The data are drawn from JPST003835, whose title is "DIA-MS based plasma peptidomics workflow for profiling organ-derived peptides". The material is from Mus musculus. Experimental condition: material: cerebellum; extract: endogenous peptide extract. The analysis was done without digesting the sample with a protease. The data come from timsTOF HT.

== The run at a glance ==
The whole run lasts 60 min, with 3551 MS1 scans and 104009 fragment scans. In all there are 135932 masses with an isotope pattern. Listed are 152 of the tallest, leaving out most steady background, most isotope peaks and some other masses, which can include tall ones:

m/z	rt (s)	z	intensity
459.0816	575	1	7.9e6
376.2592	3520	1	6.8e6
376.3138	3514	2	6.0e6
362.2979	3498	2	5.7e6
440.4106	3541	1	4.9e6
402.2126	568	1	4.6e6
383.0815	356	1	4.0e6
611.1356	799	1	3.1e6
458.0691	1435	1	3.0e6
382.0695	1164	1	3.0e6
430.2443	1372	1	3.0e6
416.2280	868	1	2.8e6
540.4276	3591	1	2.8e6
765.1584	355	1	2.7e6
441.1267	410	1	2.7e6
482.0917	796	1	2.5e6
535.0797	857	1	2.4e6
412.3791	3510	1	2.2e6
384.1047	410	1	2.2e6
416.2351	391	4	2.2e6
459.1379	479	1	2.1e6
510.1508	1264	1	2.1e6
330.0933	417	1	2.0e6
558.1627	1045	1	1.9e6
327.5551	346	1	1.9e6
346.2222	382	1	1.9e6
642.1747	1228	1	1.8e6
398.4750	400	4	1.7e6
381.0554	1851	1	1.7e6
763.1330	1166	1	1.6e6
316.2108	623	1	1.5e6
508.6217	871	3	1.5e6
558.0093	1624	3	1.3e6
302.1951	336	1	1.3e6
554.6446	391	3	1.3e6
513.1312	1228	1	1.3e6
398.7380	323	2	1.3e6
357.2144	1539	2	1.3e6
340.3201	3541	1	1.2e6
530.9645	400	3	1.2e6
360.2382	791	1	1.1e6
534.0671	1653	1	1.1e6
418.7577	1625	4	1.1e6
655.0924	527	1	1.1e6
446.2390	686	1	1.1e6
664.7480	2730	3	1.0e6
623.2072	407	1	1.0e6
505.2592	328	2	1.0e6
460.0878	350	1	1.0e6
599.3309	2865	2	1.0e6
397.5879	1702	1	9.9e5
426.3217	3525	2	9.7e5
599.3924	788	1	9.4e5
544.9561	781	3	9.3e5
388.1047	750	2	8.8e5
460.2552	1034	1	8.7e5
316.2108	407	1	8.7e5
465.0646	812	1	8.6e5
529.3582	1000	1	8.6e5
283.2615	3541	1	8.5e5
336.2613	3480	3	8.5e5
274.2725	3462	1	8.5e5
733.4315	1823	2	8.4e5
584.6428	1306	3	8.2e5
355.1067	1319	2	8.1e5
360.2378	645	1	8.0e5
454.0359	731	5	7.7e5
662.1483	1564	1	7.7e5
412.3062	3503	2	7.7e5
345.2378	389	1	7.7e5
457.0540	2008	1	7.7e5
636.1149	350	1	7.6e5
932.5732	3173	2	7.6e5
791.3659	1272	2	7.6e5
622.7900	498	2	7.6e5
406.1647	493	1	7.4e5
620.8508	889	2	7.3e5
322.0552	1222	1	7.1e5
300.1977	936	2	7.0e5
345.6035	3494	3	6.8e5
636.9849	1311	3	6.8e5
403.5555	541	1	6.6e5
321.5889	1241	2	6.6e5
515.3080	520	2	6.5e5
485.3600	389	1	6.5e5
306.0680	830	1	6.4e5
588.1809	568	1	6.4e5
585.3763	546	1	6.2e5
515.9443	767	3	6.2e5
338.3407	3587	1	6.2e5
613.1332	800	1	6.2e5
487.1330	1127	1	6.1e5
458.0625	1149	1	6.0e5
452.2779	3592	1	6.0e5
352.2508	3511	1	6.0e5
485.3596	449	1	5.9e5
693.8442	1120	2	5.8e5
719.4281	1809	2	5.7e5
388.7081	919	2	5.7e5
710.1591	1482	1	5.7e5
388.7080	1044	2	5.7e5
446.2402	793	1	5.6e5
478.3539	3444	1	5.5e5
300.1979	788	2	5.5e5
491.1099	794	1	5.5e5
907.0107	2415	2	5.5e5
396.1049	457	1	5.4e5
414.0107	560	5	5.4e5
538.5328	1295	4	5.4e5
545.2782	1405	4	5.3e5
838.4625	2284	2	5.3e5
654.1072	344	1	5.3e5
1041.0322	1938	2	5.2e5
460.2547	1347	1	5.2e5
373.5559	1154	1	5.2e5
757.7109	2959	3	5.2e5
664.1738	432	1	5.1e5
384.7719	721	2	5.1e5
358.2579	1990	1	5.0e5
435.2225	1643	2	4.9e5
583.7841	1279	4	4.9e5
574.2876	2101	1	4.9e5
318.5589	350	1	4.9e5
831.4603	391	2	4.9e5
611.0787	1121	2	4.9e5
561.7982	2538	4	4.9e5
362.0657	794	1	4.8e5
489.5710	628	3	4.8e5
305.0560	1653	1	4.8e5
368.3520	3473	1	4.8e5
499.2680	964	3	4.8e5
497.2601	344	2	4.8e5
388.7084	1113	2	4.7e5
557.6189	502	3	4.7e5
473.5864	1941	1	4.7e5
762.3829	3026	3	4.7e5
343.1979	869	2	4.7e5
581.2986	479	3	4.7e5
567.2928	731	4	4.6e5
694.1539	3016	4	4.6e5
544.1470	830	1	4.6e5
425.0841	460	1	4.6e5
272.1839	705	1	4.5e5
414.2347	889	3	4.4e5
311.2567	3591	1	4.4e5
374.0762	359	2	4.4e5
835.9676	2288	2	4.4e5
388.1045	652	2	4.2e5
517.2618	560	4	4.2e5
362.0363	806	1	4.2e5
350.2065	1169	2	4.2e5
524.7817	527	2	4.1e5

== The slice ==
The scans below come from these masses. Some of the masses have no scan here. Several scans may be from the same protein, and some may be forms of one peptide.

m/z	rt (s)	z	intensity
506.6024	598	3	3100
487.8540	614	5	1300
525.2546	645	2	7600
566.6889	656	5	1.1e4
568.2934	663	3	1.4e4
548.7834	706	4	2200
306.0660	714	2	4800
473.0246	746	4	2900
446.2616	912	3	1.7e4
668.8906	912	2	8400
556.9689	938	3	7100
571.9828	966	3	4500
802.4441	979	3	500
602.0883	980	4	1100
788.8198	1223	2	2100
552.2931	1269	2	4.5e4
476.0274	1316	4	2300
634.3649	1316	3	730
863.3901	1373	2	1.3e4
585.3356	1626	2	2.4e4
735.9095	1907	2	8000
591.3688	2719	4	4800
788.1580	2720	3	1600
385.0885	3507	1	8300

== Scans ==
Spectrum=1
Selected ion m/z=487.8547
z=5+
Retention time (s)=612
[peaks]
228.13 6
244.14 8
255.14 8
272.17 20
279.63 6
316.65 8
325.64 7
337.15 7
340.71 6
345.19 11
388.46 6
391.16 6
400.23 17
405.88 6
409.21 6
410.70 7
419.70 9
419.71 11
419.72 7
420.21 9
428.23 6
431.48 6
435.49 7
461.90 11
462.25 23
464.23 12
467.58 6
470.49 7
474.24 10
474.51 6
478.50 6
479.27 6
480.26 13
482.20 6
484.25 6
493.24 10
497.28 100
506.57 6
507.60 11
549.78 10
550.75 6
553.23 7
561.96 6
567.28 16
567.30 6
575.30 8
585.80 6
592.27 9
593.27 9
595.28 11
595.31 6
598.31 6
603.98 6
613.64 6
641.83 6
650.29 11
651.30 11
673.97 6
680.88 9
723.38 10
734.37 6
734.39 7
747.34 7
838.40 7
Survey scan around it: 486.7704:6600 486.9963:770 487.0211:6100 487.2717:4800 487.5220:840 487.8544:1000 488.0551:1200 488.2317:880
Fragment matches:
272.17: y2
400.23: y3
497.28: y4
244.14: b2
345.19: b3
595.28: b5
723.38: b6
838.40: b7
419.71: b7^2+
549.78: b9^2+
461.90: b11^3+
603.98: b15^3+
255.14: y2-NH3
479.27: y4-H2O
480.26: y4-NH3
734.37: y12-NH3^2+
410.70: b7-H2O^2+
484.25: parent-H2O^5+
Candidate sequences:
#1 SRTYSKDLFERKPNSEPQPR (prob. 99%)

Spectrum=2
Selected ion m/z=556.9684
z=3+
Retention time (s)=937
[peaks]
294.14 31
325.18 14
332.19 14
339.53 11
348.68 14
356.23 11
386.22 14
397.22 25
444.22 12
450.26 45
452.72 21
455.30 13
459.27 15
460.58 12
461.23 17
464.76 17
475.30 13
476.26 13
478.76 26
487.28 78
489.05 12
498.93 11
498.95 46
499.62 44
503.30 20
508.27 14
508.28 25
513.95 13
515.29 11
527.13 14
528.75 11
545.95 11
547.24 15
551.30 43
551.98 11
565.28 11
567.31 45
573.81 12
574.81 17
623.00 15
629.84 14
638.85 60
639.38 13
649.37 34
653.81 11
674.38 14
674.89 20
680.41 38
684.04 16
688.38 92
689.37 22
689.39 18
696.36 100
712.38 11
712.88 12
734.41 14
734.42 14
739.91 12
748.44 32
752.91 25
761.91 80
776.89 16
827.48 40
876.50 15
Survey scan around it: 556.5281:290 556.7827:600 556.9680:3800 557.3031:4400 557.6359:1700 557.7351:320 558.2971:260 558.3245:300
Fragment matches:
294.14: y2
649.37: y5
325.18: y5^2+
748.44: y6
876.50: y7
487.28: y8^2+
567.31: b5
696.36: b6
348.68: b6^2+
461.23: b8^2+
574.81: b10^2+
638.85: b11^2+
688.38: b12^2+
761.91: b13^2+
478.76: y8-NH3^2+
452.72: b8-NH3^2+
629.84: b11-H2O^2+
752.91: b13-H2O^2+
551.30: parent-NH3^3+
356.23: internal QVK
455.30: internal VKQV
503.30: internal KQVF
680.41: internal PQVKQV
Candidate sequences:
#1 AMKHVEPQVKQVFQ (prob. 99%)

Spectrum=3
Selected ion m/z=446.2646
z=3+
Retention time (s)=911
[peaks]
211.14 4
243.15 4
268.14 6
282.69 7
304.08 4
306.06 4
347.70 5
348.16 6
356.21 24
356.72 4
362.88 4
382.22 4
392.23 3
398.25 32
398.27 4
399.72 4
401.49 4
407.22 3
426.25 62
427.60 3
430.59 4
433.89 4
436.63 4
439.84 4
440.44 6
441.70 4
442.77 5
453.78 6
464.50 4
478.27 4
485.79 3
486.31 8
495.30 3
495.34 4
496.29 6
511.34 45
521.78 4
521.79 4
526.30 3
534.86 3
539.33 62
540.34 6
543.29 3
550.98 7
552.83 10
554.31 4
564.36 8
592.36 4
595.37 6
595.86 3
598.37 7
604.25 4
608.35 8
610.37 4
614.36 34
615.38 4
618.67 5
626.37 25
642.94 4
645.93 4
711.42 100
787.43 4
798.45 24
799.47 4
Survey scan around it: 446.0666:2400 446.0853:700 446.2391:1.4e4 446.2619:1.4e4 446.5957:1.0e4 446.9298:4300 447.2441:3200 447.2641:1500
Fragment matches:
486.31: y4
614.36: y5
711.42: y6
356.21: y6^2+
798.45: y7
399.72: y7^2+
426.25: b4
539.33: b5
626.37: b6
347.70: y6-NH3^2+
608.35: b6-H2O
398.25: a4
511.34: a5
598.37: a6
382.22: internal PQR
592.36: internal PQRPL
Candidate sequences:
#1 RTPALSPQRPLT (prob. 90%)

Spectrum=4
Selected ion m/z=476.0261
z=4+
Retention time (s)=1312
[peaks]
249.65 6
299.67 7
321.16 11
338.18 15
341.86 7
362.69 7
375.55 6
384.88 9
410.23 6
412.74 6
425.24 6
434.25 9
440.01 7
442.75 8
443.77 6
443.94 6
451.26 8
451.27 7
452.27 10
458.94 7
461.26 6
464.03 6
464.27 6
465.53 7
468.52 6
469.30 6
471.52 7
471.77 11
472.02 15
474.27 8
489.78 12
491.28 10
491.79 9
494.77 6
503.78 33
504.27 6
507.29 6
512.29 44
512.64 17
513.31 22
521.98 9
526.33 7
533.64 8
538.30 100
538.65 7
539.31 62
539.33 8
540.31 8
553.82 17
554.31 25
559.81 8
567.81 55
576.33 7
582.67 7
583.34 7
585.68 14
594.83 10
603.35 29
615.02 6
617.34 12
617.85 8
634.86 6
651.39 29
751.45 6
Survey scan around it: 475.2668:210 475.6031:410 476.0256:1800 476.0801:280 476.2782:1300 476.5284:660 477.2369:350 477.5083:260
Fragment matches:
338.18: y2
451.27: y3
538.30: y4
651.39: y5
539.31: y13^3+
434.25: b7^2+
512.29: b8^2+
341.86: b8^3+
576.33: b9^2+
521.98: b13^3+
321.16: y2-NH3
425.24: b7-H2O^2+
503.78: b8-NH3^2+
567.81: b9-NH3^2+
617.34: b10-NH3^2+
471.52: parent-H2O^4+
471.77: parent-NH3^4+
472.02: parent-NH3^4+ isotope
Candidate sequences:
#1 [+42.0106]-SRPSRLQRQVLSLYR (prob. 99%)

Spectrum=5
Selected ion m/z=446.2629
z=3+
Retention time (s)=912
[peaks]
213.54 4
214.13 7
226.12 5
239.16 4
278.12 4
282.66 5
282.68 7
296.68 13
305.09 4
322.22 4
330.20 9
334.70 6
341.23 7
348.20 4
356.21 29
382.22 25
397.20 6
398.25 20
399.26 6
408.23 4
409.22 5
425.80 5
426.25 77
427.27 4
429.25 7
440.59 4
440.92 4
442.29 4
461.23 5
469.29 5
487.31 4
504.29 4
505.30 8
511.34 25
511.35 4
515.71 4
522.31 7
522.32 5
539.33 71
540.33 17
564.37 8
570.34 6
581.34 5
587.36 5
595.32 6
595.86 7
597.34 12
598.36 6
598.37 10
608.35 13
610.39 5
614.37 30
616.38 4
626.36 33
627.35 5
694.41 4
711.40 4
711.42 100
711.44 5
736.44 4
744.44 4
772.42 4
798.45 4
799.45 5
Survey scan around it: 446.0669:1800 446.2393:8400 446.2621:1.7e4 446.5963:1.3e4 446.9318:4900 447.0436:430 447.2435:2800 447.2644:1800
The same precursor as scan 3 and at about the same time. Recurring here: scan 3's b4, b5, b6, y5, y6, y6^2+ and y7.
Fragment matches:
330.20: y3
614.37: y5
711.42: y6
356.21: y6^2+
798.45: y7
426.25: b4
539.33: b5
626.36: b6
504.29: b9^2+
597.34: y5-NH3
408.23: b4-H2O
409.22: b4-NH3
522.31: b5-NH3
608.35: b6-H2O
398.25: a4
511.34: a5
598.37: a6
440.59: parent-NH3^3+
382.22: internal PQR
440.92: parent-NH3^3+ isotope
Candidate sequences:
#1 RTPALSPQRPLT (prob. 90%)

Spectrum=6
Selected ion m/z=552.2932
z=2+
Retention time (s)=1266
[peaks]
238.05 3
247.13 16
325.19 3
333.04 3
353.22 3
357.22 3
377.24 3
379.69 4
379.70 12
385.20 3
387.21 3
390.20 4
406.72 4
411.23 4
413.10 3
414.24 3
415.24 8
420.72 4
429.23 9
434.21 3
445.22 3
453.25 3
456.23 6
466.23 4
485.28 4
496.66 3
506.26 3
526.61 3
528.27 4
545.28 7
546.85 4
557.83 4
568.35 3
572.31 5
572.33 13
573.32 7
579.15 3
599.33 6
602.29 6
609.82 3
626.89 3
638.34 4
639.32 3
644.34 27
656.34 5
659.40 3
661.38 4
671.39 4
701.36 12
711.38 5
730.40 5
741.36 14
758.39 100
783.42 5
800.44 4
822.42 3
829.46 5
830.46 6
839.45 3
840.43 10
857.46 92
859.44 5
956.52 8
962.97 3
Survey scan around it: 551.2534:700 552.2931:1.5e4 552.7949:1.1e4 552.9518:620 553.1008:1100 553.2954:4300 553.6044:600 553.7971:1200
Fragment matches:
247.13: y2
414.24: b4
545.28: b5
644.34: b6
758.39: b7
379.70: b7^2+
857.46: b8
429.23: b8^2+
956.52: b9
800.44: y7-H2O
741.36: b7-NH3
839.45: b8-H2O
840.43: b8-NH3
420.72: b8-NH3^2+
829.46: a8
357.22: internal VEK
Candidate sequences:
#1 GVEKMVNVVE (prob. 99%)

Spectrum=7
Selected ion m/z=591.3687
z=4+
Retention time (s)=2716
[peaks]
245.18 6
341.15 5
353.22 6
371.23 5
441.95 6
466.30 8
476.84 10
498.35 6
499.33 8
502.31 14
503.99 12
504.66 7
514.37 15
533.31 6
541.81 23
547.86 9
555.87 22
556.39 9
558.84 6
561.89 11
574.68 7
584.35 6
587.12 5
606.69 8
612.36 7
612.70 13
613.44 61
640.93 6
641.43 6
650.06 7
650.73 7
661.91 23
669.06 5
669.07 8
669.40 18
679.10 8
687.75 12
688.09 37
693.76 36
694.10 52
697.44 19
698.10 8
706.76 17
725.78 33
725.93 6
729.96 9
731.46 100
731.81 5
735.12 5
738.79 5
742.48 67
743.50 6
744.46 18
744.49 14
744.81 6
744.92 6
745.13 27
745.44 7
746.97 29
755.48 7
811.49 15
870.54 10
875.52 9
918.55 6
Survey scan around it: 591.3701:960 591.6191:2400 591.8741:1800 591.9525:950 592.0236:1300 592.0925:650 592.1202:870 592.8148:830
Fragment matches:
514.37: y4
613.44: y5
742.48: y6
870.54: y7
541.81: y9^2+
693.76: y18^3+
731.46: y19^3+
371.23: b4
561.89: b10^2+
640.93: b12^2+
746.97: b14^2+
875.52: b16^2+
669.07: b18^3+
706.76: b19^3+
744.46: b20^3+
353.22: b4-H2O
466.30: b5-H2O
587.12: parent-NH3^4+
641.43: b12^2+ isotope
669.40: b18^3+ isotope
694.10: y18^3+ isotope
Candidate sequences:
#1 GLLSILRKLKSAPDQEVRILL (prob. 99%)

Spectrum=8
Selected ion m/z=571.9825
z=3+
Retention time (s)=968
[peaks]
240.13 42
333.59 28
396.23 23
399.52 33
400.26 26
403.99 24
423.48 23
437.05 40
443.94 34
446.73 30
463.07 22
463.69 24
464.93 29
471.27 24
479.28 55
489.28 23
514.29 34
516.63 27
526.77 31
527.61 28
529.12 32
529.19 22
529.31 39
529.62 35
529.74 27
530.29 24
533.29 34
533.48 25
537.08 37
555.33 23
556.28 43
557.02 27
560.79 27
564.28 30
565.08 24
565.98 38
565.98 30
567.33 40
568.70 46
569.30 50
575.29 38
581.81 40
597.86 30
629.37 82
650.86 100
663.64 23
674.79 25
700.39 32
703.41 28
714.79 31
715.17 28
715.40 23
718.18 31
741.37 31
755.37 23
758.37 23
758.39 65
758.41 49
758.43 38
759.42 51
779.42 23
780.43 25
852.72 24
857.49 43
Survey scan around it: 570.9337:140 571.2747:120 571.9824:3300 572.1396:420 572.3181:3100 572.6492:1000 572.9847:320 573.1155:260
Fragment matches:
629.37: y5
758.41: y6
857.49: y7
650.86: y11^2+
779.42: y13^2+
758.39: b7
396.23: b4-H2O
741.37: b7-NH3
565.98: parent-H2O^3+
Candidate sequences:
#1 GVEKMVNVVEKRPTQ (prob. 90%)

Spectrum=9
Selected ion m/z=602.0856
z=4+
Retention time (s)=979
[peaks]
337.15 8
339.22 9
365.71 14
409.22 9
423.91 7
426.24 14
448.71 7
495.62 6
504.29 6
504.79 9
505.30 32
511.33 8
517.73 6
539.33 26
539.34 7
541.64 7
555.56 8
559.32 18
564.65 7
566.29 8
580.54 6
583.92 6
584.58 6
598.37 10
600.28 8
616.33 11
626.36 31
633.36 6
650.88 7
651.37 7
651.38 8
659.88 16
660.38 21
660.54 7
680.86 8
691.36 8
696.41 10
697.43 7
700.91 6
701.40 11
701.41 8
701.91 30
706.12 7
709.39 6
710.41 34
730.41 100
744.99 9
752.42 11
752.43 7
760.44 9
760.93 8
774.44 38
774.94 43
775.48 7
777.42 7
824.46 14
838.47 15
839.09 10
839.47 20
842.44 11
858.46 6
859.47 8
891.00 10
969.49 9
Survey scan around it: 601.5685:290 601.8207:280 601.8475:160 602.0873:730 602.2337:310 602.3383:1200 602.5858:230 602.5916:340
Against scan 3, the neutral mass is about 1068.54 Da heavier. Recurring here: that scan's b4, b5 and b6.
Fragment matches:
505.30: y5
633.36: y6
730.41: y7
365.71: y7^2+
858.46: y8
426.24: b4
539.33: b5
626.36: b6
504.29: b9^2+
659.88: b12^2+
710.41: b13^2+
774.44: b14^2+
838.47: b15^2+
559.32: b15^3+
616.33: y6-NH3
969.49: y9-NH3
409.22: b4-NH3
650.88: b12-H2O^2+
651.37: b12-NH3^2+
701.40: b13-H2O^2+
511.33: a5
598.37: a6
651.38: b12-H2O^2+ isotope
660.38: b12^2+ isotope
774.94: b14^2+ isotope
Candidate sequences:
#1 RTPALSPQRPLTTQQPQSGTLK (prob. 90%)

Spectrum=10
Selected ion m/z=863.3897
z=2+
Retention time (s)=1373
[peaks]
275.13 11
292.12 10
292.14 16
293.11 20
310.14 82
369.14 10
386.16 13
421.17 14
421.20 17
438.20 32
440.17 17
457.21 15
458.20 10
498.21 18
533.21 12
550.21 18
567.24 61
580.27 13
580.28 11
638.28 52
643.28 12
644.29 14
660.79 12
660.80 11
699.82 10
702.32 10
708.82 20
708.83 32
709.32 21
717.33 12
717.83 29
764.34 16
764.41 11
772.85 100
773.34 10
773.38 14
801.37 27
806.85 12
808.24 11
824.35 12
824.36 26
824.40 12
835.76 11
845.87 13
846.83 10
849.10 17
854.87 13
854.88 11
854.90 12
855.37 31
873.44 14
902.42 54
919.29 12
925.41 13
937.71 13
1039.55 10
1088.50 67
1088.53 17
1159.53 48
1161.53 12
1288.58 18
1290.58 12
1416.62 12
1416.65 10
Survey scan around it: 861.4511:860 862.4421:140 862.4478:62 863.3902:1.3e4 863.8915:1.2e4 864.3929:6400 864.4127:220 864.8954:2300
Fragment matches:
310.14: y2
438.20: y3
567.24: y4
638.28: y5
824.36: y6
925.41: y7
806.85: y13^2+
801.37: b7
902.42: b8
1088.50: b9
1159.53: b10
580.27: b10^2+
1288.58: b11
1416.65: b12
708.82: b12^2+
772.85: b13^2+
293.11: y2-NH3
421.17: y3-NH3
550.21: y4-NH3
699.82: b12-H2O^2+
764.34: b13-NH3^2+
773.38: a7
854.87: parent-NH3^2+
386.16: internal EQQ
457.21: internal AEQQ
709.32: b12^2+ isotope
Candidate sequences:
#1 LSDDDRVTWAEQQY (prob. 99%)

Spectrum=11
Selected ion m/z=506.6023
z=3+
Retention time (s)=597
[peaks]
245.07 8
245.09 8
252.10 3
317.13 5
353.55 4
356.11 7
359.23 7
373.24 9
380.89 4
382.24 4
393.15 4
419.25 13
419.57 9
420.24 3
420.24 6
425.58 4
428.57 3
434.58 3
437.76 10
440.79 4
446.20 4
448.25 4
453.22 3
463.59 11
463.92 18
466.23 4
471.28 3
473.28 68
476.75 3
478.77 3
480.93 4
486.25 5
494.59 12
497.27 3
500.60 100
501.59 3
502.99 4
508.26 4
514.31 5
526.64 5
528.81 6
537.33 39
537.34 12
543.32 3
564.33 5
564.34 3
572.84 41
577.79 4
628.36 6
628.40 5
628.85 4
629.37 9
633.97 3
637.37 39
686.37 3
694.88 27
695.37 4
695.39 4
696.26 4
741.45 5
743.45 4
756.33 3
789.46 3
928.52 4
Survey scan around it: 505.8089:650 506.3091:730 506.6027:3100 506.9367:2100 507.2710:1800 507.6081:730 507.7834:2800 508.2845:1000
Fragment matches:
373.24: y6^2+
437.76: y7^2+
473.28: y8^2+
537.33: y9^2+
572.84: y10^2+
637.37: y11^2+
694.88: y12^2+
463.59: y12^3+
245.07: b2
514.31: y4-NH3
928.52: y8-NH3
528.81: y9-NH3^2+
564.33: y10-NH3^2+
628.36: y11-H2O^2+
628.85: y11-NH3^2+
686.37: y12-NH3^2+
356.11: b3-H2O
500.60: parent-H2O^3+
Candidate sequences:
#1 EDEAKAETIRSLR (prob. 99%)

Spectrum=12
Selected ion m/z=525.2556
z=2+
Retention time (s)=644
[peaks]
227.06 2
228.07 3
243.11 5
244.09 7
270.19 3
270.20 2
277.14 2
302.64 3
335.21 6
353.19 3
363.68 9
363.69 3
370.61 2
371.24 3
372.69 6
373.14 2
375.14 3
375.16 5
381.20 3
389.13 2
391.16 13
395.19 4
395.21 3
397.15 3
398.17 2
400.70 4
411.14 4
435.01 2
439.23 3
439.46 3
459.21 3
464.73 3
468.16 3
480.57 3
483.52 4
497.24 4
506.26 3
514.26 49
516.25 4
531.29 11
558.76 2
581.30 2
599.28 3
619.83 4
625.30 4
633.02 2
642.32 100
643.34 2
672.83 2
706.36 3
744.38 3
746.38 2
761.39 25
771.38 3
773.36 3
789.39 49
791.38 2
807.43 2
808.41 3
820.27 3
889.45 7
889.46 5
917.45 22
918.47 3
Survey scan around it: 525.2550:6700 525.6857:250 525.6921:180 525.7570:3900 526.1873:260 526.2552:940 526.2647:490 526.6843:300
Fragment matches:
270.19: b2
514.26: b4
642.32: b5
789.39: b6
395.19: b6^2+
917.45: b7
243.11: y2-H2O
244.09: y2-NH3
391.16: y3-NH3
497.24: b4-NH3
625.30: b5-NH3
771.38: b6-H2O
371.24: a3
761.39: a6
516.25: parent-H2O^2+
Candidate sequences:
#1 RLEDQFQN (prob. 95%)

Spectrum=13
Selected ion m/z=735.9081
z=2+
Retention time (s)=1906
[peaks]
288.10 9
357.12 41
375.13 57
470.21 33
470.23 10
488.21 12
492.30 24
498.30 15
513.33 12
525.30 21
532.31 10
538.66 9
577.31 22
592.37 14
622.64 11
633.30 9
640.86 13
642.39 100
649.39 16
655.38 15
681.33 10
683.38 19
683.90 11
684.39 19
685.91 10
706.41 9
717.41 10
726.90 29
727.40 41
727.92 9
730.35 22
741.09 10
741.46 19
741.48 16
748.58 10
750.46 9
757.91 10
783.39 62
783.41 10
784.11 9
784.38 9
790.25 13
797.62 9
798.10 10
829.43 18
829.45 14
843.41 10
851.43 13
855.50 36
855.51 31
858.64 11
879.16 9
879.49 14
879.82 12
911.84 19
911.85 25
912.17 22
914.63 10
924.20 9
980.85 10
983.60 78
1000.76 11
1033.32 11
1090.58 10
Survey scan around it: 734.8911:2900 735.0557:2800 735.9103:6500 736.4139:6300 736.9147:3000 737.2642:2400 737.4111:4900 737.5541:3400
Fragment matches:
642.39: y6
741.46: y7
855.50: y8
983.60: y9
492.30: y9^2+
592.37: y11^2+
649.39: y12^2+
288.10: b2
375.13: b3
488.21: b4
730.35: b6
829.43: b7
577.31: b10^2+
683.38: b12^2+
640.86: y12-NH3^2+
357.12: b3-H2O
470.21: b4-H2O
726.90: parent-H2O^2+
727.40: parent-NH3^2+
Candidate sequences:
#1 [+42.0106]-MNSIKNVPARVLS (prob. 99%)

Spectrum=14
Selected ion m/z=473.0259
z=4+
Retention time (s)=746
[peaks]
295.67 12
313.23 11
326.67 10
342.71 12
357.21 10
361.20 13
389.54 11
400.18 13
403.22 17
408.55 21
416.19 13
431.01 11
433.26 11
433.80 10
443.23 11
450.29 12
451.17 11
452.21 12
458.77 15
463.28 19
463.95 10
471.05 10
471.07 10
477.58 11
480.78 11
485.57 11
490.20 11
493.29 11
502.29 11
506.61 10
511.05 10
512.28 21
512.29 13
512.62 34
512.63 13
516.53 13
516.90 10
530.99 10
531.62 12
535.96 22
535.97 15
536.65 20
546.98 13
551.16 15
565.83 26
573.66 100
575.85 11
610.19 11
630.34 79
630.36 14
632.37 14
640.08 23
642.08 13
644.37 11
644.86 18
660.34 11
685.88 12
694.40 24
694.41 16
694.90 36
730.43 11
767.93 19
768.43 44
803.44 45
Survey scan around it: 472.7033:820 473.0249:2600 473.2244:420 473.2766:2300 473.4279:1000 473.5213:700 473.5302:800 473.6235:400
Fragment matches:
326.67: y5^2+
565.83: y9^2+
630.34: y10^2+
694.40: y11^2+
767.93: y12^2+
512.28: y12^3+
803.44: y13^2+
535.96: y13^3+
573.66: y14^3+
458.77: y15^4+
502.29: b5
685.88: y11-NH3^2+
630.36: parent^3+
512.62: y12^3+ isotope
694.90: y11^2+ isotope
Candidate sequences:
#1 GLLAFKEKRPPRYKGE (prob. 90%)

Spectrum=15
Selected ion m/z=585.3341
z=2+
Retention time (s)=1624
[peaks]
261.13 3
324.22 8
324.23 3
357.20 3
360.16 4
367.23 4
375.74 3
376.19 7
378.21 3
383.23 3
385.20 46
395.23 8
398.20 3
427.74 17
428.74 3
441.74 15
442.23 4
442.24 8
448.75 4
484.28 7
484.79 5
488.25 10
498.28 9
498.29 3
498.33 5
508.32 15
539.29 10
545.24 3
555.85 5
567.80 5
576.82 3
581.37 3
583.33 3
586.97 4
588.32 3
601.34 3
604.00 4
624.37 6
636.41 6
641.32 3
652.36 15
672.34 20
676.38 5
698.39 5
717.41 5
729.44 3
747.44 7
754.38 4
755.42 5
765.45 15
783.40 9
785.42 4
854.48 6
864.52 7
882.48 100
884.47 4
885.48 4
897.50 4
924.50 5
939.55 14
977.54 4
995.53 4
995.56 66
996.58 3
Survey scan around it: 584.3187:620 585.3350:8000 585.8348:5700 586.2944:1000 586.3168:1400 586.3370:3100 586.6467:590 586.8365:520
Fragment matches:
498.33: y5
939.55: y9
360.16: b3
488.25: b4
672.34: b6
385.20: b7^2+
882.48: b8
441.74: b8^2+
995.56: b9
498.28: b9^2+
376.19: b7-H2O^2+
977.54: b9-H2O
854.48: a8
576.82: parent-NH3^2+
395.23: internal PSPL
442.23: internal EKPS
Candidate sequences:
#1 VMEKPSPLLVG (prob. 90%)

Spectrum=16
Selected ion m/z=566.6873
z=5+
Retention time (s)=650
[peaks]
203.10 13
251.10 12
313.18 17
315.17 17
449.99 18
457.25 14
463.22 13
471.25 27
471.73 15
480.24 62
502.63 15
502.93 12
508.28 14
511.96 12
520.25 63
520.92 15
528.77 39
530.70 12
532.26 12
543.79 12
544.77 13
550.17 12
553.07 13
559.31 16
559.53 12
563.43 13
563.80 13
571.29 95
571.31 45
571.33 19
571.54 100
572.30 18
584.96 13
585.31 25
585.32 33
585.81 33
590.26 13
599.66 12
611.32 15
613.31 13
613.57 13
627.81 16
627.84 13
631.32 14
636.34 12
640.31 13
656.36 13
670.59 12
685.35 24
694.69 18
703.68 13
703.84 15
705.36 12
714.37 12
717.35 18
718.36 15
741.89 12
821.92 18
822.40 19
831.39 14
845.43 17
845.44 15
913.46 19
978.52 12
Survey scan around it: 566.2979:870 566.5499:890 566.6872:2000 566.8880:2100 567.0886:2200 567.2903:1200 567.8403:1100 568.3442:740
Fragment matches: -
Candidate sequences: not identified

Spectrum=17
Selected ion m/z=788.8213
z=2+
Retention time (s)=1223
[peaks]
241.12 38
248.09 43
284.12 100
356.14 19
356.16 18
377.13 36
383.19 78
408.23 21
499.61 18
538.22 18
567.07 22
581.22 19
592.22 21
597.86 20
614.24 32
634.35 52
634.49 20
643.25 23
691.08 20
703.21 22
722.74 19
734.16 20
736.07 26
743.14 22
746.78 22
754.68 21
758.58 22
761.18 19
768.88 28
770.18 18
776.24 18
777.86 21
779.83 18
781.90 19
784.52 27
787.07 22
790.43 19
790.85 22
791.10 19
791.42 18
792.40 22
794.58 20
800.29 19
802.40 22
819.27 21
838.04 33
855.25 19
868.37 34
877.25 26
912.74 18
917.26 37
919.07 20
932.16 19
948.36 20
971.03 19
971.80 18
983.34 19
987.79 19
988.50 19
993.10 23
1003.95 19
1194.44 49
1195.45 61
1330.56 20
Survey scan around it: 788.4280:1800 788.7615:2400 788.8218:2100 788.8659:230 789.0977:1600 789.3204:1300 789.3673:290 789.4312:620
Fragment matches:
248.09: y3
377.13: y4
581.22: y6
1194.44: y11
284.12: b3
383.19: b4
779.83: parent-H2O^2+
356.14: internal PEE
1195.45: y11 isotope
Candidate sequences:
#1 ADPVPEEEEGFEGGD (prob. 90%)

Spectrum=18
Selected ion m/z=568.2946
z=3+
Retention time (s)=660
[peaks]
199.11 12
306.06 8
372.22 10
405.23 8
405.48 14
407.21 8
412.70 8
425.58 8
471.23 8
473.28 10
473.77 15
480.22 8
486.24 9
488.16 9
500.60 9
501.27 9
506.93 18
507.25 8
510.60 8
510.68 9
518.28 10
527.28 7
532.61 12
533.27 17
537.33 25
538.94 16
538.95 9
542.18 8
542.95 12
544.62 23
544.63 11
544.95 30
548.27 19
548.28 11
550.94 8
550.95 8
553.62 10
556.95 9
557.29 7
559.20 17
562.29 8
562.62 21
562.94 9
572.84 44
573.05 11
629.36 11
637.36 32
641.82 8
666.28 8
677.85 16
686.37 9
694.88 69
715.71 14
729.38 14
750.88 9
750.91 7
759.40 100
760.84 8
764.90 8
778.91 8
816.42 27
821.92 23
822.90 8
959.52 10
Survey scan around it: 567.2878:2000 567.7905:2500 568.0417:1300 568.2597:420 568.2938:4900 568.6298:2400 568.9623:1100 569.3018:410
Relative to scan 11, this peptide measures about 185.08 Da heavier. Recurring here: scan 11's y8^2+, y9^2+, y10^2+, y11^2+ and y12^2+.
Fragment matches:
473.28: y8^2+
537.33: y9^2+
572.84: y10^2+
637.36: y11^2+
694.88: y12^2+
759.40: y13^2+
816.42: y14^2+
544.62: y14^3+
559.20: b5
686.37: y12-NH3^2+
750.88: y13-NH3^2+
562.29: parent-H2O^3+
562.62: parent-NH3^3+
Candidate sequences:
#1 ANEDEAKAETIRSLR (prob. 99%)

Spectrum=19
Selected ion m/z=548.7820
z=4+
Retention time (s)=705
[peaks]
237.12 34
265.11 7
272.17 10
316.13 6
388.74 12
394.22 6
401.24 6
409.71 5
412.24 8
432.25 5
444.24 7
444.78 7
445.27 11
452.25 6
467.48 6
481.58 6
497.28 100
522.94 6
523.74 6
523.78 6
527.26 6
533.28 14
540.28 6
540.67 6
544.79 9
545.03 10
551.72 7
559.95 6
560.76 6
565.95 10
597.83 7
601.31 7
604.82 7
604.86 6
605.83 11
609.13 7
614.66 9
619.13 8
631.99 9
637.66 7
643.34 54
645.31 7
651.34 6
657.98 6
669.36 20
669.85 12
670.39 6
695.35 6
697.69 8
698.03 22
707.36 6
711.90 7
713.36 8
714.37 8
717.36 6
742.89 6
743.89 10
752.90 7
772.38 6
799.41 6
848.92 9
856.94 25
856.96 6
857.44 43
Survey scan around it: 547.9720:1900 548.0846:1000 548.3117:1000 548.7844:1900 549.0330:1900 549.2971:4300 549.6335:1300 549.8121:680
Against scan 1, the neutral mass is about 243.14 Da lighter. Shared peaks include that scan's y2 and y4. Moved by the same mass, divided by the ion's charge: scan 1's b15^3+ to 522.94 (b13^3+ here).
Fragment matches:
272.17: y2
497.28: y4
713.36: y6
604.82: y10^2+
669.36: y11^2+
742.89: y12^2+
799.41: y13^2+
533.28: y13^3+
856.94: y14^2+
643.34: y16^3+
697.69: y17^3+
265.11: b2
522.94: b13^3+
565.95: b14^3+
695.35: y6-H2O
237.12: a2
444.24: internal SKDL
857.44: y14^2+ isotope
Candidate sequences:
#1 TYSKDLFERKPNSEPQPR (prob. 99%)

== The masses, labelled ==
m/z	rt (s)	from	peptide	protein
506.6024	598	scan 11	EDEAKAETIRSLR	Syn2
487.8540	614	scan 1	SRTYSKDLFERKPNSEPQPR	Ptprn2
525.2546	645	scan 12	RLEDQFQN	Ptprn2
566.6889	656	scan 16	not assigned	-
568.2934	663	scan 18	ANEDEAKAETIRSLR	Syn2
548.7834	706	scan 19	TYSKDLFERKPNSEPQPR	Ptprn2
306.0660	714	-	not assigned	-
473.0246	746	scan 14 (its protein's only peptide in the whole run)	GLLAFKEKRPPRYKGE	Auh (rests on one peptide)
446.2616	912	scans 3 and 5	RTPALSPQRPLT	Syn2
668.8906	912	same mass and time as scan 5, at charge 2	RTPALSPQRPLT	Syn2
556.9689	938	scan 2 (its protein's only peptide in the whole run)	AMKHVEPQVKQVFQ	Dnajc19 (rests on one peptide)
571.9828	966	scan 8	GVEKMVNVVEKRPTQ	Pcsk1
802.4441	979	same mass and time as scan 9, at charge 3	RTPALSPQRPLTTQQPQSGTLK	Syn2
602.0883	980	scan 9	RTPALSPQRPLTTQQPQSGTLK	Syn2
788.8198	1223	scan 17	ADPVPEEEEGFEGGD	Dbn1
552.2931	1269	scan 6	GVEKMVNVVE	Pcsk1
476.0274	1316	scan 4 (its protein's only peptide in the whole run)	[+42.0106]-SRPSRLQRQVLSLYR	Sdhaf1 (rests on one peptide)
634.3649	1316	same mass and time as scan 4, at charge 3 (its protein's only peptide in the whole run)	[+42.0106]-SRPSRLQRQVLSLYR	Sdhaf1 (rests on one peptide)
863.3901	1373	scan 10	LSDDDRVTWAEQQY	Pcsk1
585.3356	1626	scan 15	VMEKPSPLLVG	-
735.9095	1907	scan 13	[+42.0106]-MNSIKNVPARVLS	Hip1r
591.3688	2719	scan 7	GLLSILRKLKSAPDQEVRILL	Arl3
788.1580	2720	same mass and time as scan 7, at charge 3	GLLSILRKLKSAPDQEVRILL	Arl3
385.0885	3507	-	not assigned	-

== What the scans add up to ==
- Scans 1, 12 and 19: 3 peptides of Receptor-type tyrosine-protein phosphatase N2 (Ptprn2, P80560). These scans cover residues 435-462 of its 1001 residues.
- Scans 3, 5, 9, 11 and 18: 4 peptides of Synapsin-2 (Syn2, Q64332). These scans cover residues 421-442 and 563-577 of its 586 residues.
- Scans 6, 8 and 10: 3 peptides of Neuroendocrine convertase 1 (Pcsk1, P63239). These scans cover residues 90-103 and 619-633 of its 753 residues.